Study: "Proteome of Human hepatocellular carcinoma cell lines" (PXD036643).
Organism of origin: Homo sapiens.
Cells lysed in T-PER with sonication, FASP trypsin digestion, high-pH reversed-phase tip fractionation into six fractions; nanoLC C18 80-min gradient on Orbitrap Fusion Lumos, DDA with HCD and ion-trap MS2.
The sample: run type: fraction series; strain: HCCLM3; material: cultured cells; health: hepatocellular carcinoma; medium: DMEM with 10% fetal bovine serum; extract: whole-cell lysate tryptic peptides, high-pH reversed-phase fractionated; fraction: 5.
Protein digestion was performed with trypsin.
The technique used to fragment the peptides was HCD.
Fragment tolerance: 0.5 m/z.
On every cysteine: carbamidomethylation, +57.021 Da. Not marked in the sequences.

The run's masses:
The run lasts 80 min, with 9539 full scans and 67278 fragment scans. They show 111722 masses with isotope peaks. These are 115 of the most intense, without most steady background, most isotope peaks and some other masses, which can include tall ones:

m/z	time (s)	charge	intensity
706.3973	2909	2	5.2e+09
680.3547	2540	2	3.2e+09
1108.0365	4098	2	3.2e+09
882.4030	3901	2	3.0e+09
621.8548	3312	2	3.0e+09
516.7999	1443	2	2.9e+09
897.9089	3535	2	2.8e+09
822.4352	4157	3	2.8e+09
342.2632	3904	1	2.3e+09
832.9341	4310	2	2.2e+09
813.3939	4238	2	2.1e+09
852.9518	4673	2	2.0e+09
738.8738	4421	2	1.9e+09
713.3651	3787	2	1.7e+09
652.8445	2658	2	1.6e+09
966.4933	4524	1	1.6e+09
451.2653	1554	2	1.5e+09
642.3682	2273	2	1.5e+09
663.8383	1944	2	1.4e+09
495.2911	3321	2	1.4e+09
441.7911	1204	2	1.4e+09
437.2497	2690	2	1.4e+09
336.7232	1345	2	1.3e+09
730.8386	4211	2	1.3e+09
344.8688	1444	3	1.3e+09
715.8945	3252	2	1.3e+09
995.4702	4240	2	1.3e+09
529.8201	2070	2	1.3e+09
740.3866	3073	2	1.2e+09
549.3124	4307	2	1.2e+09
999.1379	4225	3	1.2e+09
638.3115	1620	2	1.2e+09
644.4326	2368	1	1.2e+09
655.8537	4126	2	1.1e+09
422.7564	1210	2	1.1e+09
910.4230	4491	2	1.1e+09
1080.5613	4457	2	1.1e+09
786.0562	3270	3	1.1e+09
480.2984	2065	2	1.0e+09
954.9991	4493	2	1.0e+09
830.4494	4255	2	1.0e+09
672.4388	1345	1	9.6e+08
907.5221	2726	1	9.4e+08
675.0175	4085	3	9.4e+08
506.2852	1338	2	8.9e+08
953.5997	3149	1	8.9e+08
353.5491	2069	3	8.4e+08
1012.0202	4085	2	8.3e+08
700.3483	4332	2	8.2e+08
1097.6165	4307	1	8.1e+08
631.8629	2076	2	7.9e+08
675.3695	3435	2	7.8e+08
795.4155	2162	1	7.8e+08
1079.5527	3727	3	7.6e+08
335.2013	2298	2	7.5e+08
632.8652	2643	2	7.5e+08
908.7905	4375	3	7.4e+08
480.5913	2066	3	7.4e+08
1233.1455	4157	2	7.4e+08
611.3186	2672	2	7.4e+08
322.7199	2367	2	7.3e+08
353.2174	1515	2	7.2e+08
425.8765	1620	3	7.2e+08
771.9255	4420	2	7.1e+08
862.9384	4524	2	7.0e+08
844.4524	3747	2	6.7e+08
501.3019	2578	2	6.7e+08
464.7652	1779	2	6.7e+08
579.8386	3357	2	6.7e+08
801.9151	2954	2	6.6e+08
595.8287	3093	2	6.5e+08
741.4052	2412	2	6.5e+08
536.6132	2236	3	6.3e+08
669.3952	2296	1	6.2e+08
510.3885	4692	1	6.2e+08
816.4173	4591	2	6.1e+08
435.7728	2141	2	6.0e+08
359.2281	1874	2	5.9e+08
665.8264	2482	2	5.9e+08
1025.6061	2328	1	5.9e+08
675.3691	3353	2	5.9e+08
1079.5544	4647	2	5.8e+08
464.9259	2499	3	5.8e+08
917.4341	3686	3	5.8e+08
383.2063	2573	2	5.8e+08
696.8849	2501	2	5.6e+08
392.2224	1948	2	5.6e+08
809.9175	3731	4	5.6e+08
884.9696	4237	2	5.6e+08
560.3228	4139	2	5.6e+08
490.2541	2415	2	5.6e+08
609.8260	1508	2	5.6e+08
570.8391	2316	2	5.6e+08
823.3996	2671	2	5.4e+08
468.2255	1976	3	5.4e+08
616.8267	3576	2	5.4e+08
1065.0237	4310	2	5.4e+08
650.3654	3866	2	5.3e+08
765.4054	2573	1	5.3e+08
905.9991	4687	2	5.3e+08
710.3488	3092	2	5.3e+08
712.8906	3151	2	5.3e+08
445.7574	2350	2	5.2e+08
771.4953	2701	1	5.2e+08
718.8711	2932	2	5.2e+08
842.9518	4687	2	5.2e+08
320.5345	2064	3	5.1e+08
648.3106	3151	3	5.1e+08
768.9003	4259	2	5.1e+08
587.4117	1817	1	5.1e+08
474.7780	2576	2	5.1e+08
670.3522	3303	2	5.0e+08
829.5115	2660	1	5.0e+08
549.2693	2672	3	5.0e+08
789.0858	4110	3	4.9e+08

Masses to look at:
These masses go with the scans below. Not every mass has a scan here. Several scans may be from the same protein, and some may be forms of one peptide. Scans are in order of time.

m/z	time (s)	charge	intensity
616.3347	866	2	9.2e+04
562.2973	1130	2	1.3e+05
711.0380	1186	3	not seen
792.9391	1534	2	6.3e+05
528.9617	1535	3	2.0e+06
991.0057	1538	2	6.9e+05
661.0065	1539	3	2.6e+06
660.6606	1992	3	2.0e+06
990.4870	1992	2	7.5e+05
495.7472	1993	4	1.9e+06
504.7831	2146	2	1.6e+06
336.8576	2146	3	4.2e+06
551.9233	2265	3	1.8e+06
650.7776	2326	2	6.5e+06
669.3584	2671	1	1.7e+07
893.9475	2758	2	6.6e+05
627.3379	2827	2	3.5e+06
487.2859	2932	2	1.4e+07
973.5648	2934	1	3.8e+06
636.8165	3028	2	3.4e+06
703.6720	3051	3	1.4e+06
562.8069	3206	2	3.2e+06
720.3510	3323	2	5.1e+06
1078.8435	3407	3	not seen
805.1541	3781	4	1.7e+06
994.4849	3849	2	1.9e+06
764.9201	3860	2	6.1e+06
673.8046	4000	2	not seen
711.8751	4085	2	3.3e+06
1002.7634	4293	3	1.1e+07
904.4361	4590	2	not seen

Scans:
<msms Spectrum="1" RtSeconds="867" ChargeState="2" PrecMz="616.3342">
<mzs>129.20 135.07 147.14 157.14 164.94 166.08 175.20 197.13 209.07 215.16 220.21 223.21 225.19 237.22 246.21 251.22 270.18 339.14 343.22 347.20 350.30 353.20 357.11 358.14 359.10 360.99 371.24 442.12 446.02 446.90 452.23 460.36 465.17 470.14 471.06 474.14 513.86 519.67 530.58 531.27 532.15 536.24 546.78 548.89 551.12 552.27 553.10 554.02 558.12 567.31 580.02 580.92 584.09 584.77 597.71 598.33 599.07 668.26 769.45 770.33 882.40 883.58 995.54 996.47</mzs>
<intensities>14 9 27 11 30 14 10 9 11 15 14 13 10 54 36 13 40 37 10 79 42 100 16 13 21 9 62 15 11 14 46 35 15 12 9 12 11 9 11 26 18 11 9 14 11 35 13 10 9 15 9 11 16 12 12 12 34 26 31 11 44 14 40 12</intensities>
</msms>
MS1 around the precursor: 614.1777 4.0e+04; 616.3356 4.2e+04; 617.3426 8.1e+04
Sequences that fit:
#1 VHLLTHGGGQGR | firm
Peaks accounted for:
157.14  y1-18
175.20  y1
209.07  a2
215.16  y2-17
237.22  b2
343.22  y3-17
350.30  b3
474.14  y5
531.27  y6
668.26  y7
769.45  y8
770.33  y8 13C
882.40  y9
883.58  y9 13C
995.54  y10
996.47  y10 13C

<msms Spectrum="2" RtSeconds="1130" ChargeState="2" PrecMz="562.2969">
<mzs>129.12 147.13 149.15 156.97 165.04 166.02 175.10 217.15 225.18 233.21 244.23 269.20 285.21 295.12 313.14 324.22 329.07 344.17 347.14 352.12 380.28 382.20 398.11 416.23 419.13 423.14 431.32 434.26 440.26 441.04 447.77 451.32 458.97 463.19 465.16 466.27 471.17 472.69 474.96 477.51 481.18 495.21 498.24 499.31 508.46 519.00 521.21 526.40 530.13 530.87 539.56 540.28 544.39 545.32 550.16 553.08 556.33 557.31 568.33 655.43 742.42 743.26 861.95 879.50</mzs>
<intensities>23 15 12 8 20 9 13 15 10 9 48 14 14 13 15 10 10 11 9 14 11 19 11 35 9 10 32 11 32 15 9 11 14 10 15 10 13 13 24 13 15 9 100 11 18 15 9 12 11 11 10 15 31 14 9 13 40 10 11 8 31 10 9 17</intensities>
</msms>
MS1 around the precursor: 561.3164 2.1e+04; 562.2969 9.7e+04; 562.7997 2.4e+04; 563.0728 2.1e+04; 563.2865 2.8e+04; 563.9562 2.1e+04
Sequences that fit:
#1 PFHSVPSQPK | firm
Peaks accounted for:
129.12  y1-18
147.13  y1
217.15  a2
244.23  y2
382.20  b3
440.26  y8^2
451.32  b4-18
556.33  y5
557.31  y5 13C
568.33  b5
655.43  y6
742.42  y7
743.26  y7 13C
879.50  y8

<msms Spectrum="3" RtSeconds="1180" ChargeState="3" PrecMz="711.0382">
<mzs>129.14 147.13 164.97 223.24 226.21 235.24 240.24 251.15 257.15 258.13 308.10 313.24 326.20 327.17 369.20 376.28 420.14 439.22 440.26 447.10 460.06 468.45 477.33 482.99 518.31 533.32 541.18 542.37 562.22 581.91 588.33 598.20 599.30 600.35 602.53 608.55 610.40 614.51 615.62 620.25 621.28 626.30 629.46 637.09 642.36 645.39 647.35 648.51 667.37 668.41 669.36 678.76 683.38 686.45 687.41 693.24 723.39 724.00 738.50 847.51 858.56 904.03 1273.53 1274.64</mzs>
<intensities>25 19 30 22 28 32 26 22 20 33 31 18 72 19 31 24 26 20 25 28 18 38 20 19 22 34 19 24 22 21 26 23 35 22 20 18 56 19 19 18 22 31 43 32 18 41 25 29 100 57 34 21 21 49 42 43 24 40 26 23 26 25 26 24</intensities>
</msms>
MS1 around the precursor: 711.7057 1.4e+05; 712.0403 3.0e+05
Sequences that fit:
#1 TSHIGKPHPQSFQPAAATQK | firm
Peaks accounted for:
129.14  y1-18
147.13  y1
257.15  y2-18
308.10  b3-18
326.20  b3
376.28  y3
439.22  b4
440.26  b12^3
447.10  y4
518.31  y5
542.37  b10^2
637.09  y12^2
648.51  y18^3
686.45  y7
723.39  b13^2
858.56  b8
1273.53  y12
1274.64  y12 13C

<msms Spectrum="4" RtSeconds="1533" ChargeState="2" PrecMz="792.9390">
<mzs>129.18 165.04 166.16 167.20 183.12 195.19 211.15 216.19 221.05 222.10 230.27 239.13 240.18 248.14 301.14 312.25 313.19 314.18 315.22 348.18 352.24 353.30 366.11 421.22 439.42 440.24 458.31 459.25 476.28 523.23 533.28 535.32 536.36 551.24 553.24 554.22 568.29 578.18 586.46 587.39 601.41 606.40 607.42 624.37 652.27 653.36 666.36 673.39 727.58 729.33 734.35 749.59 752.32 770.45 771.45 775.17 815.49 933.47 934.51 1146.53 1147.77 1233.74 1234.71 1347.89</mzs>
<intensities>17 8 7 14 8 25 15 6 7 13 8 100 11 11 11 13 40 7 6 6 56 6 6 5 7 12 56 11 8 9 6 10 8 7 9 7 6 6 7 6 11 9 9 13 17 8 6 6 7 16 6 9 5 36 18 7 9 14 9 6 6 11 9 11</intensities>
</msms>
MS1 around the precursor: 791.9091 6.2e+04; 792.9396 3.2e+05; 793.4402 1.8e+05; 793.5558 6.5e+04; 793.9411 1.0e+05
Sequences that fit:
#1 THLSNVYPSKPLTK | firm
Peaks accounted for:
129.18  y1-18
211.15  a2
221.05  b2-18
222.10  b2-17
230.27  y2-18
239.13  b2
248.14  y2
352.24  b3
353.30  b3 13C
421.22  b4-18
439.42  b4
440.24  y4-18
458.31  y4
459.25  y4 13C
535.32  b5-18
553.24  b5
568.29  y5-18
586.46  y5
624.37  a6
652.27  b6
653.36  b6 13C
673.39  y6
770.45  y7
771.45  y7 13C
815.49  b7
933.47  y8
934.51  y8 13C
1146.53  y10
1233.74  y11
1234.71  y11 13C

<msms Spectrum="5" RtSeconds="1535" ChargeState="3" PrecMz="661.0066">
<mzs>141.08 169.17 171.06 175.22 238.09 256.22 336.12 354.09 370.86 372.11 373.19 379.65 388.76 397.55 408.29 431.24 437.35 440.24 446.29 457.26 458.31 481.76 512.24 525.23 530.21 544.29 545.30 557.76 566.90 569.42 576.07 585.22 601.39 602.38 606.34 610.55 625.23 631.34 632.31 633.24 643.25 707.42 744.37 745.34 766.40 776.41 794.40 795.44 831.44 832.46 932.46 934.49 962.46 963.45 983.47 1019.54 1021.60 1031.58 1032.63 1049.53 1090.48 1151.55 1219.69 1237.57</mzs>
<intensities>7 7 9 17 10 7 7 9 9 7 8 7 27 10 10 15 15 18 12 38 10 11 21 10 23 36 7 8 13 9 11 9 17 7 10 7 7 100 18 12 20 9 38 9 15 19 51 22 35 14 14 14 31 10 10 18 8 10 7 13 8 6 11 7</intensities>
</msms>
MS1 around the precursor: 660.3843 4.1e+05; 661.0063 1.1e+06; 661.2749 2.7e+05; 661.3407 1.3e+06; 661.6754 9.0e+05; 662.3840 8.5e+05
Sequences that fit:
#1 RPPGPTTSPASTSLSSPGQR | firm
Peaks accounted for:
175.22  y1
408.29  b4
440.24  y4-17
446.29  b9^2
457.26  y4
458.31  y4 13C
481.76  b10^2
525.23  b11^2
544.29  y5
545.30  y5 13C
566.90  b12-18^2
576.07  b12^2
606.34  b6
610.55  b13-18^2
631.34  y6
632.31  y6 13C
707.42  b7
744.37  y7
745.34  y7 13C
766.40  a8
776.41  b8-18
794.40  b8
795.44  b8 13C
831.44  y8
832.46  y8 13C
932.46  y9
962.46  b10
963.45  b10 13C
1019.54  y10
1021.60  a11
1031.58  b11-18
1032.63  b11-18 13C
1049.53  b11
1090.48  y11
1237.57  b13

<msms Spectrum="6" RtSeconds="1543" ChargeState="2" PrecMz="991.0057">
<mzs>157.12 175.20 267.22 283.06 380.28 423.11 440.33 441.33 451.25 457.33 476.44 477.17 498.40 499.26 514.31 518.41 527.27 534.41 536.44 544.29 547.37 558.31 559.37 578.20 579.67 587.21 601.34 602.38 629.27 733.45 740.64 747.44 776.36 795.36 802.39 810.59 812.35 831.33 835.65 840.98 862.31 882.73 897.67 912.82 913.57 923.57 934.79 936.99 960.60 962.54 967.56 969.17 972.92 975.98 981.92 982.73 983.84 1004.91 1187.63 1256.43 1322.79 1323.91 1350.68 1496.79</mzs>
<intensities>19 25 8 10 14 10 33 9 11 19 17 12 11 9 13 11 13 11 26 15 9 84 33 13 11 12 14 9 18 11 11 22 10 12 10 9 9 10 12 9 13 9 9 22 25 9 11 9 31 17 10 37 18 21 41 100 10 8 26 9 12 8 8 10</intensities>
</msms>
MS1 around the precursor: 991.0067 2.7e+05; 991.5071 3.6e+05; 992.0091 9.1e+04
Same neutral mass as scan 5, in a different charge state and at about the same time. Shared peaks include that scan's b10, y1, y4, y5 and y8.
Sequences that fit:
#1 RPPGPTTSPASTSLSSPGQR | good
Peaks accounted for:
157.12  y1-18
175.20  y1
380.28  a4
440.33  y4-17
441.33  y4-17 13C
457.33  y4
527.27  y5-17
544.29  y5
776.36  b8-18
831.33  y8
962.54  b10
981.92  precursor-18^2
1187.63  y12
1350.68  b14
1496.79  a16

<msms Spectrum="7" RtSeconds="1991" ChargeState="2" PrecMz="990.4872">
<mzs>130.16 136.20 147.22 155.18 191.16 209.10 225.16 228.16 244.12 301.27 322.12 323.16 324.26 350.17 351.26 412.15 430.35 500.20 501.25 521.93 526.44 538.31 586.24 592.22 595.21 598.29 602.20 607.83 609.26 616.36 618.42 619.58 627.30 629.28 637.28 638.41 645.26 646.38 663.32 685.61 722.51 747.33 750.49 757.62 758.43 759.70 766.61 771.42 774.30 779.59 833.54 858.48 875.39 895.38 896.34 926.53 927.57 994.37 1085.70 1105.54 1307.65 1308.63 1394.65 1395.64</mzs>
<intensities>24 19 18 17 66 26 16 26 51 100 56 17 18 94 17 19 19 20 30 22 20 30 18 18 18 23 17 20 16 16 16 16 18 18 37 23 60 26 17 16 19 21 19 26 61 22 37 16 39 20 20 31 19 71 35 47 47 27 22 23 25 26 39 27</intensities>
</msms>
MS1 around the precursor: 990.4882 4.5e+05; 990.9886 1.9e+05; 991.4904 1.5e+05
Sequences that fit:
#1 YWVHSGQQVHLGSAEGPK | firm
Peaks accounted for:
130.16  y1-17
147.22  y1
244.12  y2
301.27  y3
322.12  a2
350.17  b2
351.26  b2 13C
412.15  y4-18
430.35  y4
501.25  y5
586.24  b4
627.30  y7-18
645.26  y7
646.38  y7 13C
758.43  y8
766.61  y15^2
858.48  b7
895.38  y9
896.34  y9 13C
994.37  y10
1105.54  y11-17
1307.65  y13
1394.65  y14
1395.64  y14 13C

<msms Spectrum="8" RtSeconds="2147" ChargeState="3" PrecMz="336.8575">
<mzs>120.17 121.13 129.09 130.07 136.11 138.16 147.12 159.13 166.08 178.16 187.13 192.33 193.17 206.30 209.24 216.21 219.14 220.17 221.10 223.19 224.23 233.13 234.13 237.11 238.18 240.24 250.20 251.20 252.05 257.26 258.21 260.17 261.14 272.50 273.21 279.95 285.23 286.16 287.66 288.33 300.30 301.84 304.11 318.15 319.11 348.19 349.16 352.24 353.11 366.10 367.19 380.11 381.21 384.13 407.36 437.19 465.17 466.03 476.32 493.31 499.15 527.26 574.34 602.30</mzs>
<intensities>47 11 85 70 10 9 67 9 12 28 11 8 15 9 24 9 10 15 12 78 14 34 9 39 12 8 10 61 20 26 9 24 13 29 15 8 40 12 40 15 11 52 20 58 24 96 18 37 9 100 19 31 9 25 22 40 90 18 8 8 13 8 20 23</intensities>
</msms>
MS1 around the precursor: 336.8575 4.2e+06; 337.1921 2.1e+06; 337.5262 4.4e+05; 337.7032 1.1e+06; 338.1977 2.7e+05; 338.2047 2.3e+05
Sequences that fit:
#1 HIDVHFLK | firm
Peaks accounted for:
120.17  immonium F
129.09  y1-18
147.12  y1
223.19  a2
233.13  b4^2
251.20  b2
260.17  y2
301.84  b5^2
366.10  b3
367.19  b3 13C
380.11  y6^2
407.36  y3
465.17  b4
466.03  b4 13C
527.26  y4-17
602.30  b5

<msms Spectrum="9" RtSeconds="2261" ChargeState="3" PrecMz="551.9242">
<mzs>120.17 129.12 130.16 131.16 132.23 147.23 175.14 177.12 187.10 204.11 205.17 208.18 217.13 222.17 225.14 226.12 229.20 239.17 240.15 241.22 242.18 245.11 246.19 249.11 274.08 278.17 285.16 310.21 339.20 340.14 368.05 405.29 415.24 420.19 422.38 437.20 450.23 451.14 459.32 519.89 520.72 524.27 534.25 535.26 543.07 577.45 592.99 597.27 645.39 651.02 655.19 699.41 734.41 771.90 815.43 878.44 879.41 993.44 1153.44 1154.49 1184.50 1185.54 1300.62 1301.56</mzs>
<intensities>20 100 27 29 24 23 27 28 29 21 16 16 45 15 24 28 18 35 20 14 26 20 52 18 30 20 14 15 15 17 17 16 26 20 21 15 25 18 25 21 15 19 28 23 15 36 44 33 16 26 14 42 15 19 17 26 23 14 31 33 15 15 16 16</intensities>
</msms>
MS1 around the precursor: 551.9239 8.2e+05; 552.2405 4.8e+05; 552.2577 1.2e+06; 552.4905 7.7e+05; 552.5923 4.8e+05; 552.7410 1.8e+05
Sequences that fit:
#1 KQPFCDGSHFFQR | firm
Peaks accounted for:
129.12  b2^2
175.14  y1
229.20  a2
239.17  b2-18
285.16  y2-18
450.23  y3
577.45  y9^2
597.27  y4
651.02  y10^2
699.41  y11^2
734.41  y5
878.44  y7
993.44  y8
1153.44  y9
1300.62  y10
1301.56  y10 13C

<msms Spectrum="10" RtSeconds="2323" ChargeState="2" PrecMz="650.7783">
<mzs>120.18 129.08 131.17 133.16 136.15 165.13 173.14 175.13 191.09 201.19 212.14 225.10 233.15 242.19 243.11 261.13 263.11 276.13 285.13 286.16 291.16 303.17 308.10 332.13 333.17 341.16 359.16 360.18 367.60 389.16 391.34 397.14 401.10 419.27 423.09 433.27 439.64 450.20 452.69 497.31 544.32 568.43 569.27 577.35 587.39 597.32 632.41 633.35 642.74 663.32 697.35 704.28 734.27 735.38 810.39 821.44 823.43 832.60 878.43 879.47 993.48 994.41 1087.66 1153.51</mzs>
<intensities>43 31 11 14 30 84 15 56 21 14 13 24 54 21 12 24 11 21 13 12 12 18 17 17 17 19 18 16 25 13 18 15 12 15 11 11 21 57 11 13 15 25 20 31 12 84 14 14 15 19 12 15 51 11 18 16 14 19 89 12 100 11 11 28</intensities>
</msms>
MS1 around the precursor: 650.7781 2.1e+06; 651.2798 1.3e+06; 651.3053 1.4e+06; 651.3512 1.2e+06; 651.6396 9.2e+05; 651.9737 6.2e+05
Relative to scan 9, the neutral mass is about 353.21 Da lighter. Shared peaks include scan 9's y1, y3, y4, y5, y7, y8, y9 and y9^2.
Sequences that fit:
#1 FCDGSHFFQR | firm
Peaks accounted for:
175.13  y1
285.13  y2-18
303.17  y2
308.10  b2
423.09  b3
433.27  y3-17
450.20  y3
497.31  y8^2
577.35  y9^2
597.32  y4
704.28  b6
734.27  y5
735.38  y5 13C
821.44  y6
878.43  y7
879.47  y7 13C
993.48  y8
994.41  y8 13C
1153.51  y9

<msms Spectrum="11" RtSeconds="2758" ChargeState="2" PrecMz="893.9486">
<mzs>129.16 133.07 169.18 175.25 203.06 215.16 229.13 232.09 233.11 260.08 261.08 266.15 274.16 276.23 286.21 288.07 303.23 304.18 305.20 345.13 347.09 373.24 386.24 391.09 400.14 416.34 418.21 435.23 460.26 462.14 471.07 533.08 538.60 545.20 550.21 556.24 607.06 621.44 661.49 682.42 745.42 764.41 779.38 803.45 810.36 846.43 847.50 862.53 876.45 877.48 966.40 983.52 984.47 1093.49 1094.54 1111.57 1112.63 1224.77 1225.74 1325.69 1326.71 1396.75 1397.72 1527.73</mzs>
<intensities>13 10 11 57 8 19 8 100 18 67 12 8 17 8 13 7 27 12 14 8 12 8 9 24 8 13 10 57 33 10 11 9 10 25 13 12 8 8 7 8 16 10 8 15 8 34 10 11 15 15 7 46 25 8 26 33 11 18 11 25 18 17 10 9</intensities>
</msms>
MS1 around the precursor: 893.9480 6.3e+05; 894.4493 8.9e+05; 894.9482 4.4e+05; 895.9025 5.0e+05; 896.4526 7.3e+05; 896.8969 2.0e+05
Sequences that fit:
#1 CVMATLQHTAEEIKR | firm
Peaks accounted for:
133.07  a1
175.25  y1
232.09  a2
260.08  b2
286.21  y2-17
303.23  y2
373.24  b3-18
391.09  b3
416.34  y3
462.14  b4
545.20  b5-18
556.24  y9^2
745.42  y6
764.41  y13^2
846.43  y7
847.50  y7 13C
966.40  y8-17
983.52  y8
984.47  y8 13C
1093.49  y9-18
1094.54  y9-17
1111.57  y9
1112.63  y9 13C
1224.77  y10
1225.74  y10 13C
1325.69  y11
1326.71  y11 13C
1396.75  y12
1397.72  y12 13C
1527.73  y13

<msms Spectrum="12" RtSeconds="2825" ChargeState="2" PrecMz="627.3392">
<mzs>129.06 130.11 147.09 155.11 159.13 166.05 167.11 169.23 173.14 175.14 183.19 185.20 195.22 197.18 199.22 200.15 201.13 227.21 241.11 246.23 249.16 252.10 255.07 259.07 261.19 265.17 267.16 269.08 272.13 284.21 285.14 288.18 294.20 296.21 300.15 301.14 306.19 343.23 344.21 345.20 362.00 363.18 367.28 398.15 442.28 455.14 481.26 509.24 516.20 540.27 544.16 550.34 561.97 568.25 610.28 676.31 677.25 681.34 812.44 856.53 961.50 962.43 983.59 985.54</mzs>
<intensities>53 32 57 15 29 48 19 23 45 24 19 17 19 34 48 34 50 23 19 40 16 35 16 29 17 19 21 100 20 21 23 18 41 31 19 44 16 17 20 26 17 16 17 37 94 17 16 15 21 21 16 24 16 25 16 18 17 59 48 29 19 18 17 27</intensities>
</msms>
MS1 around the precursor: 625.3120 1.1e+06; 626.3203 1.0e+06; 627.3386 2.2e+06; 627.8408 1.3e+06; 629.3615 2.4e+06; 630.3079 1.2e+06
Sequences that fit:
#1 MHEGLLMPVVK | firm
Peaks accounted for:
129.06  y1-18
147.09  y1
241.11  a2
246.23  y2
269.08  b2
345.20  y3
398.15  b3
442.28  y4
455.14  b4
540.27  a5
550.34  b5-18
561.97  y10^2
568.25  b5
681.34  b6
812.44  b7
856.53  y8
985.54  y9

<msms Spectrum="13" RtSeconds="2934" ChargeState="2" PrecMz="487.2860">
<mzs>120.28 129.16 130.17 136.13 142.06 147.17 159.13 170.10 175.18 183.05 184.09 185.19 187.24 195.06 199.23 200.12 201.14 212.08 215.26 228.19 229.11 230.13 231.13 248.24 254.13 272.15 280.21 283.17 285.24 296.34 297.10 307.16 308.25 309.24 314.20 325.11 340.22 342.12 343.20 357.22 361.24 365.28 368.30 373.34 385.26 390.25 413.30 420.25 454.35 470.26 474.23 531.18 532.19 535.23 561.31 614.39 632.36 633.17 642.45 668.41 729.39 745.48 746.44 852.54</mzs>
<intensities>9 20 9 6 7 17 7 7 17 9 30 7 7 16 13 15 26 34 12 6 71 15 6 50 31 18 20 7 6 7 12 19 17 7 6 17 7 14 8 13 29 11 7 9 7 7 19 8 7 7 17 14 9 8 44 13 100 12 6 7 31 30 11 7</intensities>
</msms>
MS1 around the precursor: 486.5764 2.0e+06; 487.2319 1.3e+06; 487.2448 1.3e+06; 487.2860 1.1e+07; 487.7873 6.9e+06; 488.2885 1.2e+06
Sequences that fit:
#1 NNIASLLTK | firm
Peaks accounted for:
129.16  y1-18
147.17  y1
201.14  a2
212.08  b2-17
229.11  b2
248.24  y2
314.20  a3
325.11  b3-17
342.12  b3
361.24  y3
373.34  y7^2
385.26  a4
413.30  b4
474.23  y4
561.31  y5
614.39  y6-18
632.36  y6
633.17  y6 13C
745.48  y7
746.44  y7 13C

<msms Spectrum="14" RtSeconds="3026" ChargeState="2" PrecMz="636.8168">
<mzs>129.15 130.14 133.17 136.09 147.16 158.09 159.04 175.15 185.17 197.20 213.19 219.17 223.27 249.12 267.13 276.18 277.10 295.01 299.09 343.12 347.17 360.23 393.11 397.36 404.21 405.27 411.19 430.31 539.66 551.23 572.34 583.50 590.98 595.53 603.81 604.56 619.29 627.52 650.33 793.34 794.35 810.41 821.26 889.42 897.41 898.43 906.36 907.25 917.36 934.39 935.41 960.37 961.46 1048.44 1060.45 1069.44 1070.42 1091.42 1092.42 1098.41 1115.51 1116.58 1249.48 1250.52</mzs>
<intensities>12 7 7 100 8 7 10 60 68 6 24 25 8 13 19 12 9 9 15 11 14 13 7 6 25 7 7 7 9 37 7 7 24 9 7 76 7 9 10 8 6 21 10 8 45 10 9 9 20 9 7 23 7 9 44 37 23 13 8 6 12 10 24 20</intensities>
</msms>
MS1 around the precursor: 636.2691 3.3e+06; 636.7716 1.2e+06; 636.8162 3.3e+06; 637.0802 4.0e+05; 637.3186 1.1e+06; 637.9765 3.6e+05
Sequences that fit:
#1 VLYSCVFGAEK | firm
Peaks accounted for:
129.15  y1-18
136.09  immonium Y
147.16  y1
185.17  a2
213.19  b2
267.13  y5-18^2
276.18  y2
347.17  y3
404.21  y4
405.27  y4 13C
551.23  y5
650.33  y6
793.34  y7-17
810.41  y7
897.41  y8
898.43  y8 13C
1060.45  y9

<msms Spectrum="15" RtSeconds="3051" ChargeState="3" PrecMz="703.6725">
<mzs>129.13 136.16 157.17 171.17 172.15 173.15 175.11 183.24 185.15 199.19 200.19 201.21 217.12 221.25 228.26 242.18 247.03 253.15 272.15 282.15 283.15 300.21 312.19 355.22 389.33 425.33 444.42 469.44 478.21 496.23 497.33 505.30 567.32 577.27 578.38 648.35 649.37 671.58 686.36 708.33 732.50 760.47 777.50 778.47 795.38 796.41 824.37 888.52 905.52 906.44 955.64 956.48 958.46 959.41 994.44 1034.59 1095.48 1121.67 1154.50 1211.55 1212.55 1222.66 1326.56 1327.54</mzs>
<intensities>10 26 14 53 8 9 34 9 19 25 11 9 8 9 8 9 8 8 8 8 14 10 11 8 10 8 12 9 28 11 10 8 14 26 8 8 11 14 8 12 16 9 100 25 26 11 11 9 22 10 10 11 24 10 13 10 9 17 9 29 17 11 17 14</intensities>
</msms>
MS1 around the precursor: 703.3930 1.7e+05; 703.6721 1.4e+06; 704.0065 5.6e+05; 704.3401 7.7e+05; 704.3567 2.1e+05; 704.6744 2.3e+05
Sequences that fit:
#1 VVTFQAHDGPVYSMVSTDR | firm
Peaks accounted for:
136.16  immonium Y
171.17  a2
175.11  y1
199.19  b2
282.15  b3-18
300.21  b3
469.44  b9-18^2
478.21  y4
567.32  b11-18^2
577.27  y5
578.38  y5 13C
708.33  y6
732.50  y13^2
795.38  y7
796.41  y7 13C
905.52  y16^2
958.46  y8
959.41  y8 13C
1154.50  y10
1211.55  y11
1212.55  y11 13C
1326.56  y12
1327.54  y12 13C

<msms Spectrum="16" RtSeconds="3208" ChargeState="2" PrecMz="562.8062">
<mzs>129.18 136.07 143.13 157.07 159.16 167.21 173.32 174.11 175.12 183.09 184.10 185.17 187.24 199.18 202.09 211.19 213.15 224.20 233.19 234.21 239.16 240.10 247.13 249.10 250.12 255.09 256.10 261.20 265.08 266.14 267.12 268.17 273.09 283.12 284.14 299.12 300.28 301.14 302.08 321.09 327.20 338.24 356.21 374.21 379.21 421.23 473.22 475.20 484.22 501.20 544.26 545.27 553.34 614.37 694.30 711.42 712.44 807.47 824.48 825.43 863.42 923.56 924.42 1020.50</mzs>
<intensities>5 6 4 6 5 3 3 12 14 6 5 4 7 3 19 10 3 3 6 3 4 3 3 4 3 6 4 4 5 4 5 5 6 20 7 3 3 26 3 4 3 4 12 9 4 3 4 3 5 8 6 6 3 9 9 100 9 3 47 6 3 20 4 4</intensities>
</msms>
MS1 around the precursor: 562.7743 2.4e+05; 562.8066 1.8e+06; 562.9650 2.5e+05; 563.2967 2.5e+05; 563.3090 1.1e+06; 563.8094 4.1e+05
Sequences that fit:
#1 NSVLPLYYR | firm
Peaks accounted for:
136.07  immonium Y
157.07  y1-18
174.11  a2
175.12  y1
202.09  b2
273.09  a3
283.12  b3-18
301.14  b3
338.24  y2
356.21  y5^2
484.22  y3-17
501.20  y3
614.37  y4
694.30  y5-17
711.42  y5
712.44  y5 13C
807.47  y6-17
824.48  y6
825.43  y6 13C
923.56  y7
924.42  y7 13C

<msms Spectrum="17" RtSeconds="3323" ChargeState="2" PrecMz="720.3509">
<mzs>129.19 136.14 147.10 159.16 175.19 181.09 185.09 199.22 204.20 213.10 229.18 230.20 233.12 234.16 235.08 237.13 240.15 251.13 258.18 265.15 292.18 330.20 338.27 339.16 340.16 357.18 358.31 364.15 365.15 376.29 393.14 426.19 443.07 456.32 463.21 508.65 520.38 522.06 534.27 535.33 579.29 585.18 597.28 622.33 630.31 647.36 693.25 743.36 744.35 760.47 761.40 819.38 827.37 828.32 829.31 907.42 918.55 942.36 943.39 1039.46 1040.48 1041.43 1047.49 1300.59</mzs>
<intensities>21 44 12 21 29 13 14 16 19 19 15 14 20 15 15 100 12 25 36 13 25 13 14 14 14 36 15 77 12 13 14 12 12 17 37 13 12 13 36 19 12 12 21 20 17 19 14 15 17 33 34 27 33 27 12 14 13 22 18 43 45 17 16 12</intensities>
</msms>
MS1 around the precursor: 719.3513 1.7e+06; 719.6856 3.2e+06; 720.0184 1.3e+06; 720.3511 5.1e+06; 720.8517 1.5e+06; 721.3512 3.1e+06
Sequences that fit:
#1 TYQEVVWAVCGK | firm
Peaks accounted for:
129.19  y1-18
136.14  immonium Y
147.10  y1
159.16  immonium W
204.20  y2
237.13  a2
265.15  b2
364.15  y3
376.29  b3-17
393.14  b3
463.21  y4
522.06  b4
534.27  y5
819.38  y7
918.55  y8
1047.49  y9

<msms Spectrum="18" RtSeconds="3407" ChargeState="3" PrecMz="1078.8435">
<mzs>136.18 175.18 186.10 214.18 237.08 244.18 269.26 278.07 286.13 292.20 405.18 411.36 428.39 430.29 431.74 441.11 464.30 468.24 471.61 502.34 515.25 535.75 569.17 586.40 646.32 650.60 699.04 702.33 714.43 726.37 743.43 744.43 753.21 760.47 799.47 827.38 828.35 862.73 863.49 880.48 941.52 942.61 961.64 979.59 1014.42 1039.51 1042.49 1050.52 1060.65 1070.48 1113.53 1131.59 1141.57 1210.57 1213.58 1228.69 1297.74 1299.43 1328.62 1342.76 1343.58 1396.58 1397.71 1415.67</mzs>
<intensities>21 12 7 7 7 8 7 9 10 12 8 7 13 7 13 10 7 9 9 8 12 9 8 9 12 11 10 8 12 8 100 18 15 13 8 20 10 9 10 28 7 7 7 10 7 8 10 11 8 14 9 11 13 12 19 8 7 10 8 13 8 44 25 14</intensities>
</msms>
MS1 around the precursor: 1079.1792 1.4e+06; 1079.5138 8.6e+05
Sequences that fit:
#1 ERPISMINEASNYNVTSDYAVHPMSPVGR | firm
Peaks accounted for:
136.18  immonium Y
175.18  y1
214.18  y2-18
269.26  b2-17
286.13  b2
292.20  b5^2
411.36  y4-17
428.39  y4
515.25  y5
535.75  b9^2
646.32  y6
714.43  b6
726.37  y7-17
743.43  y7
744.43  y7 13C
827.38  b7
828.35  b7 13C
880.48  y8
941.52  b8
961.64  y9-18
979.59  y9
1042.49  a9
1050.52  y10
1070.48  b9
1113.53  a10
1141.57  b10
1210.57  b11-18
1213.58  y11
1228.69  b11
1328.62  y12
1342.76  b12
1343.58  b12 13C
1415.67  y13

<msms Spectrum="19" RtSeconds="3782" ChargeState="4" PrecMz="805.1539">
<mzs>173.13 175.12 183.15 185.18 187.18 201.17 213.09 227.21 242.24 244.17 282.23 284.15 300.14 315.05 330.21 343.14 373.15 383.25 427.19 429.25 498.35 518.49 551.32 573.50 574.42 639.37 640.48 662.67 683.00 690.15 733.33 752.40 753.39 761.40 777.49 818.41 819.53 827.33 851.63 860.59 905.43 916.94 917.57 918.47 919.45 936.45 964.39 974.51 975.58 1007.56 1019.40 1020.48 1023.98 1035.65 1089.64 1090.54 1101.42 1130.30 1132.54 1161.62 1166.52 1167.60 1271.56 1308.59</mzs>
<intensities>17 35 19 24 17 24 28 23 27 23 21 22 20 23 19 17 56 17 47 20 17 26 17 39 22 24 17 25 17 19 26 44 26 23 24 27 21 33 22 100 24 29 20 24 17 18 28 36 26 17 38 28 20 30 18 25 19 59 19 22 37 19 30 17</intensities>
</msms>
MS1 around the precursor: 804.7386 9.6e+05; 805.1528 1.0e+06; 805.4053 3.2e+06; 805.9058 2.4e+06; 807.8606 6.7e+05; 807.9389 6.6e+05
Sequences that fit:
#1 FSLQGELLAPDVDLPTHLGLHHHGEEAER | firm
Peaks accounted for:
175.12  y1
330.21  b3-18
551.32  y9^2
683.00  y18^3
690.15  y6
752.40  b21^3
761.40  y13^2
777.49  y21^3
827.33  y7
860.59  y15^2
916.94  y16^2
917.57  b17^2
964.39  y8
974.51  y17^2 or b18^2
1023.98  y18^2
1101.42  y9
1130.30  y20^2
1271.56  y11

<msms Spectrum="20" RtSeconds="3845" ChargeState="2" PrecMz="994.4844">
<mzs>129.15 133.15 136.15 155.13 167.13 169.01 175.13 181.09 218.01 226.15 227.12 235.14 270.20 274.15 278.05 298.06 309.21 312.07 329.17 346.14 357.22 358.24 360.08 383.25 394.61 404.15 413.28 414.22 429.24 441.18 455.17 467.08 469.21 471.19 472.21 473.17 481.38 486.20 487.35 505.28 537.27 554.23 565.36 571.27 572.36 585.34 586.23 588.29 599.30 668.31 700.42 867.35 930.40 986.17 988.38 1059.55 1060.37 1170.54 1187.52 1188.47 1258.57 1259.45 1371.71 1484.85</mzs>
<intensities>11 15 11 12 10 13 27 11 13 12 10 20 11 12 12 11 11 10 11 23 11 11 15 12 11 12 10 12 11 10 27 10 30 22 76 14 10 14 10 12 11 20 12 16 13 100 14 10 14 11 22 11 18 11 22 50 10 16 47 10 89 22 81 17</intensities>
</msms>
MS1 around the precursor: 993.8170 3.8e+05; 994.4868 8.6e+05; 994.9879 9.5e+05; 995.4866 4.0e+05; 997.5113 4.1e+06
Sequences that fit:
#1 CGQGTLLAQACQDLPSIR | firm
Peaks accounted for:
133.15  a1
175.13  y1
218.01  b2
270.20  y2-18
329.17  b3-17
346.14  b3
357.22  y3-18
358.24  y3-17
472.21  y4
473.17  y4 13C
486.20  b5-18
585.34  y5
586.23  y5 13C
599.30  b6-18
700.42  y6
988.38  y8
1059.55  y9
1060.37  y9 13C
1170.54  y10-17
1187.52  y10
1188.47  y10 13C
1258.57  y11
1259.45  y11 13C
1371.71  y12
1484.85  y13

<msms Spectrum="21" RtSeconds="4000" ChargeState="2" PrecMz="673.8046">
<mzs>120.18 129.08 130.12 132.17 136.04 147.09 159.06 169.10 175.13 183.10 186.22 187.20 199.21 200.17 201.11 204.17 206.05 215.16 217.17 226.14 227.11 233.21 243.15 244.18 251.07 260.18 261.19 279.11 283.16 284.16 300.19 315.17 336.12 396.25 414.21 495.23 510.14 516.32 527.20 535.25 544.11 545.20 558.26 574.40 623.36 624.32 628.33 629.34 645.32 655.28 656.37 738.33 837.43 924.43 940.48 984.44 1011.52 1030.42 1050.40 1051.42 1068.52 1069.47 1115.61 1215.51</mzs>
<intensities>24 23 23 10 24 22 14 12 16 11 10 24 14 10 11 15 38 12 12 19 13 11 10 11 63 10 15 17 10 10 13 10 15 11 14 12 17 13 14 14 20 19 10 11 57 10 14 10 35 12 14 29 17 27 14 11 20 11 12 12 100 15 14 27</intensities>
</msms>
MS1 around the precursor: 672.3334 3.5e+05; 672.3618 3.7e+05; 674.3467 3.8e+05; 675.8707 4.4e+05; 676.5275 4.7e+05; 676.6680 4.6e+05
Sequences that fit:
#1 MFGSSVDLGNLGQ, carrying a sodium ion in place of a proton (+21.982 Da) at an undetermined site | good
Peaks accounted for:
120.18  immonium F
129.08  y1-18
147.09  y1
204.17  y2
251.07  a2
261.19  b2-18
279.11  b2
300.19  y3-17
336.12  b3
414.21  y4-17
510.14  b5
738.33  y7
837.43  y8
924.43  y9
1011.52  y10
1030.42  b10
1068.52  y11
1069.47  y11 13C
1215.51  y12

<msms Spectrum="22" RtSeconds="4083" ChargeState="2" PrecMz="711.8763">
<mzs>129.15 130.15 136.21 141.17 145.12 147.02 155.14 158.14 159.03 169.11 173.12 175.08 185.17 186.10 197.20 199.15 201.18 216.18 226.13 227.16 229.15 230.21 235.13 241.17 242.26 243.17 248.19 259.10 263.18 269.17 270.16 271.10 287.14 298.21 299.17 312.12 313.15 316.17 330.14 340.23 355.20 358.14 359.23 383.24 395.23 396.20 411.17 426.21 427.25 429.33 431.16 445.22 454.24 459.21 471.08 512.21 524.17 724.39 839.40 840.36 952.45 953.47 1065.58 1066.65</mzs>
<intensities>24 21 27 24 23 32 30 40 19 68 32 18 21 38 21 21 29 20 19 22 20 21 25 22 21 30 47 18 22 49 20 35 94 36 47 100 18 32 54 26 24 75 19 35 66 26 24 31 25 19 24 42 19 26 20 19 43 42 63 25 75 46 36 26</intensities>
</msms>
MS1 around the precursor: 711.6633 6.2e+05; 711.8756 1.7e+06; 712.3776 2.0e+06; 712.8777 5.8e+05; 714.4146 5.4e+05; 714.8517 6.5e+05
Sequences that fit:
#1 QASALIDRPAPHF | firm
Peaks accounted for:
259.10  a3
269.17  b3-18
287.14  b3
330.14  a4
340.23  b4-18
358.14  b4
359.23  b4 13C
454.24  b5-17
471.08  y4 or b5
724.39  y6
839.40  y7
840.36  y7 13C
952.45  y8
953.47  y8 13C
1065.58  y9
1066.65  y9 13C

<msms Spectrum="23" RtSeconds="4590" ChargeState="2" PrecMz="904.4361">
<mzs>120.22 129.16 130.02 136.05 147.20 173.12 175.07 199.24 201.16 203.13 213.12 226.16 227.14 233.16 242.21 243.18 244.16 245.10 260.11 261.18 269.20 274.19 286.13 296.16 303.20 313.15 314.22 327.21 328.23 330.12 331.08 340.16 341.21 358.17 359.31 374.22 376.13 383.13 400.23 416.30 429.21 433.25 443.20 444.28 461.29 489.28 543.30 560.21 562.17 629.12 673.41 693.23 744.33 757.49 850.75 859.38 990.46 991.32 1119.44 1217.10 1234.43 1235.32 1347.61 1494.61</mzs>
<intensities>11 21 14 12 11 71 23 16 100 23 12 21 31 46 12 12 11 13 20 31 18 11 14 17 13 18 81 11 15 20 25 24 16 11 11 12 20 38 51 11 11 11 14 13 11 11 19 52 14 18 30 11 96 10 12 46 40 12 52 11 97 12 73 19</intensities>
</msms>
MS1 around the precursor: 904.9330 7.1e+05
Sequences that fit:
#1 SLLFLDEMDALCPQR | firm
Peaks accounted for:
120.22  immonium F
173.12  a2
175.07  y1
201.16  b2
286.13  a3 or y2-17
296.16  b3-18
303.20  y2
314.22  b3
400.23  y3
433.25  a4
443.20  b4-18
461.29  b4
543.30  y4-17
560.21  y4
673.41  y5
744.33  y6
859.38  y7
990.46  y8
991.32  y8 13C
1119.44  y9
1234.43  y10
1235.32  y10 13C
1347.61  y11
1494.61  y12

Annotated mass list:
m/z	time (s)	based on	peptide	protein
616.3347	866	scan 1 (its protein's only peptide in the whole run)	VHLLTHGGGQGR	ZXDC (rests on one peptide)
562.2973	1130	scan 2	PFHSVPSQPK	CARD6
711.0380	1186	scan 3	TSHIGKPHPQSFQPAAATQK	CARD6
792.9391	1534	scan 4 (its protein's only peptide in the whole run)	THLSNVYPSKPLTK	HERPUD2 (rests on one peptide)
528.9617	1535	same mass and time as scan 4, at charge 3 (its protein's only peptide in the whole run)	THLSNVYPSKPLTK	HERPUD2 (rests on one peptide)
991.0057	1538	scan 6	RPPGPTTSPASTSLSSPGQR	PLCB3
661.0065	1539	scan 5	RPPGPTTSPASTSLSSPGQR	PLCB3
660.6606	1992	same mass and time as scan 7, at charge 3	YWVHSGQQVHLGSAEGPK	HLCS
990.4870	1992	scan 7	YWVHSGQQVHLGSAEGPK	HLCS
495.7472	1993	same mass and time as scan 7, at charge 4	YWVHSGQQVHLGSAEGPK	HLCS
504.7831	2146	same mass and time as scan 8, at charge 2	HIDVHFLK	ITGA6
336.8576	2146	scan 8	HIDVHFLK	ITGA6
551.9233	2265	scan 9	KQPFCDGSHFFQR	CISD3
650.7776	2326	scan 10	FCDGSHFFQR	CISD3
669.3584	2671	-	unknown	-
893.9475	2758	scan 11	CVMATLQHTAEEIKR	EXOC2
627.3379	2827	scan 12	MHEGLLMPVVK	POLD1
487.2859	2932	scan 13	NNIASLLTK	THUMPD3
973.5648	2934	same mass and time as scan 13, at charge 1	NNIASLLTK	THUMPD3
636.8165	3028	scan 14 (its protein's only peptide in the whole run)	VLYSCVFGAEK	AP5S1 (rests on one peptide)
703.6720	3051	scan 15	VVTFQAHDGPVYSMVSTDR	THOC6
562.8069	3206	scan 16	NSVLPLYYR	HLCS
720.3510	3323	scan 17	TYQEVVWAVCGK	SLC38A7
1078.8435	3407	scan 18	ERPISMINEASNYNVTSDYAVHPMSPVGR	PLEKHA5
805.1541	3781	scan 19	FSLQGELLAPDVDLPTHLGLHHHGEEAER	RPAP1
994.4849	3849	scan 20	CGQGTLLAQACQDLPSIR	RPAP1
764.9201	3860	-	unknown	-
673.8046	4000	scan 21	MFGSSVDLGNLGQ plus a sodium ion in place of a proton (+21.982 Da), site not determined	PRKAR2A
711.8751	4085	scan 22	QASALIDRPAPHF	EPB41
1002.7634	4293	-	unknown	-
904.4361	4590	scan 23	SLLFLDEMDALCPQR	AFG2B

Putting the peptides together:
- Scans 2 and 3: 2 peptides of Caspase recruitment domain-containing protein 6 (CARD6, Q9BX69). These scans cover residues 888-907 and 959-968 of its 1037 residues.
- Scans 7 and 16: 2 peptides of Biotin--protein ligase (HLCS, P50747). These scans cover residues 657-683 of its 726 residues.
- Scans 9 and 10: 2 peptides of CDGSH iron-sulfur domain-containing protein 3, mitochondrial (CISD3, P0C7P0). These scans cover residues 67-79 of its 127 residues.
- Scans 19 and 20: 2 peptides of RNA polymerase II-associated protein 1 (RPAP1, Q9BWH6). These scans cover residues 359-387 and 1039-1056 of its 1393 residues.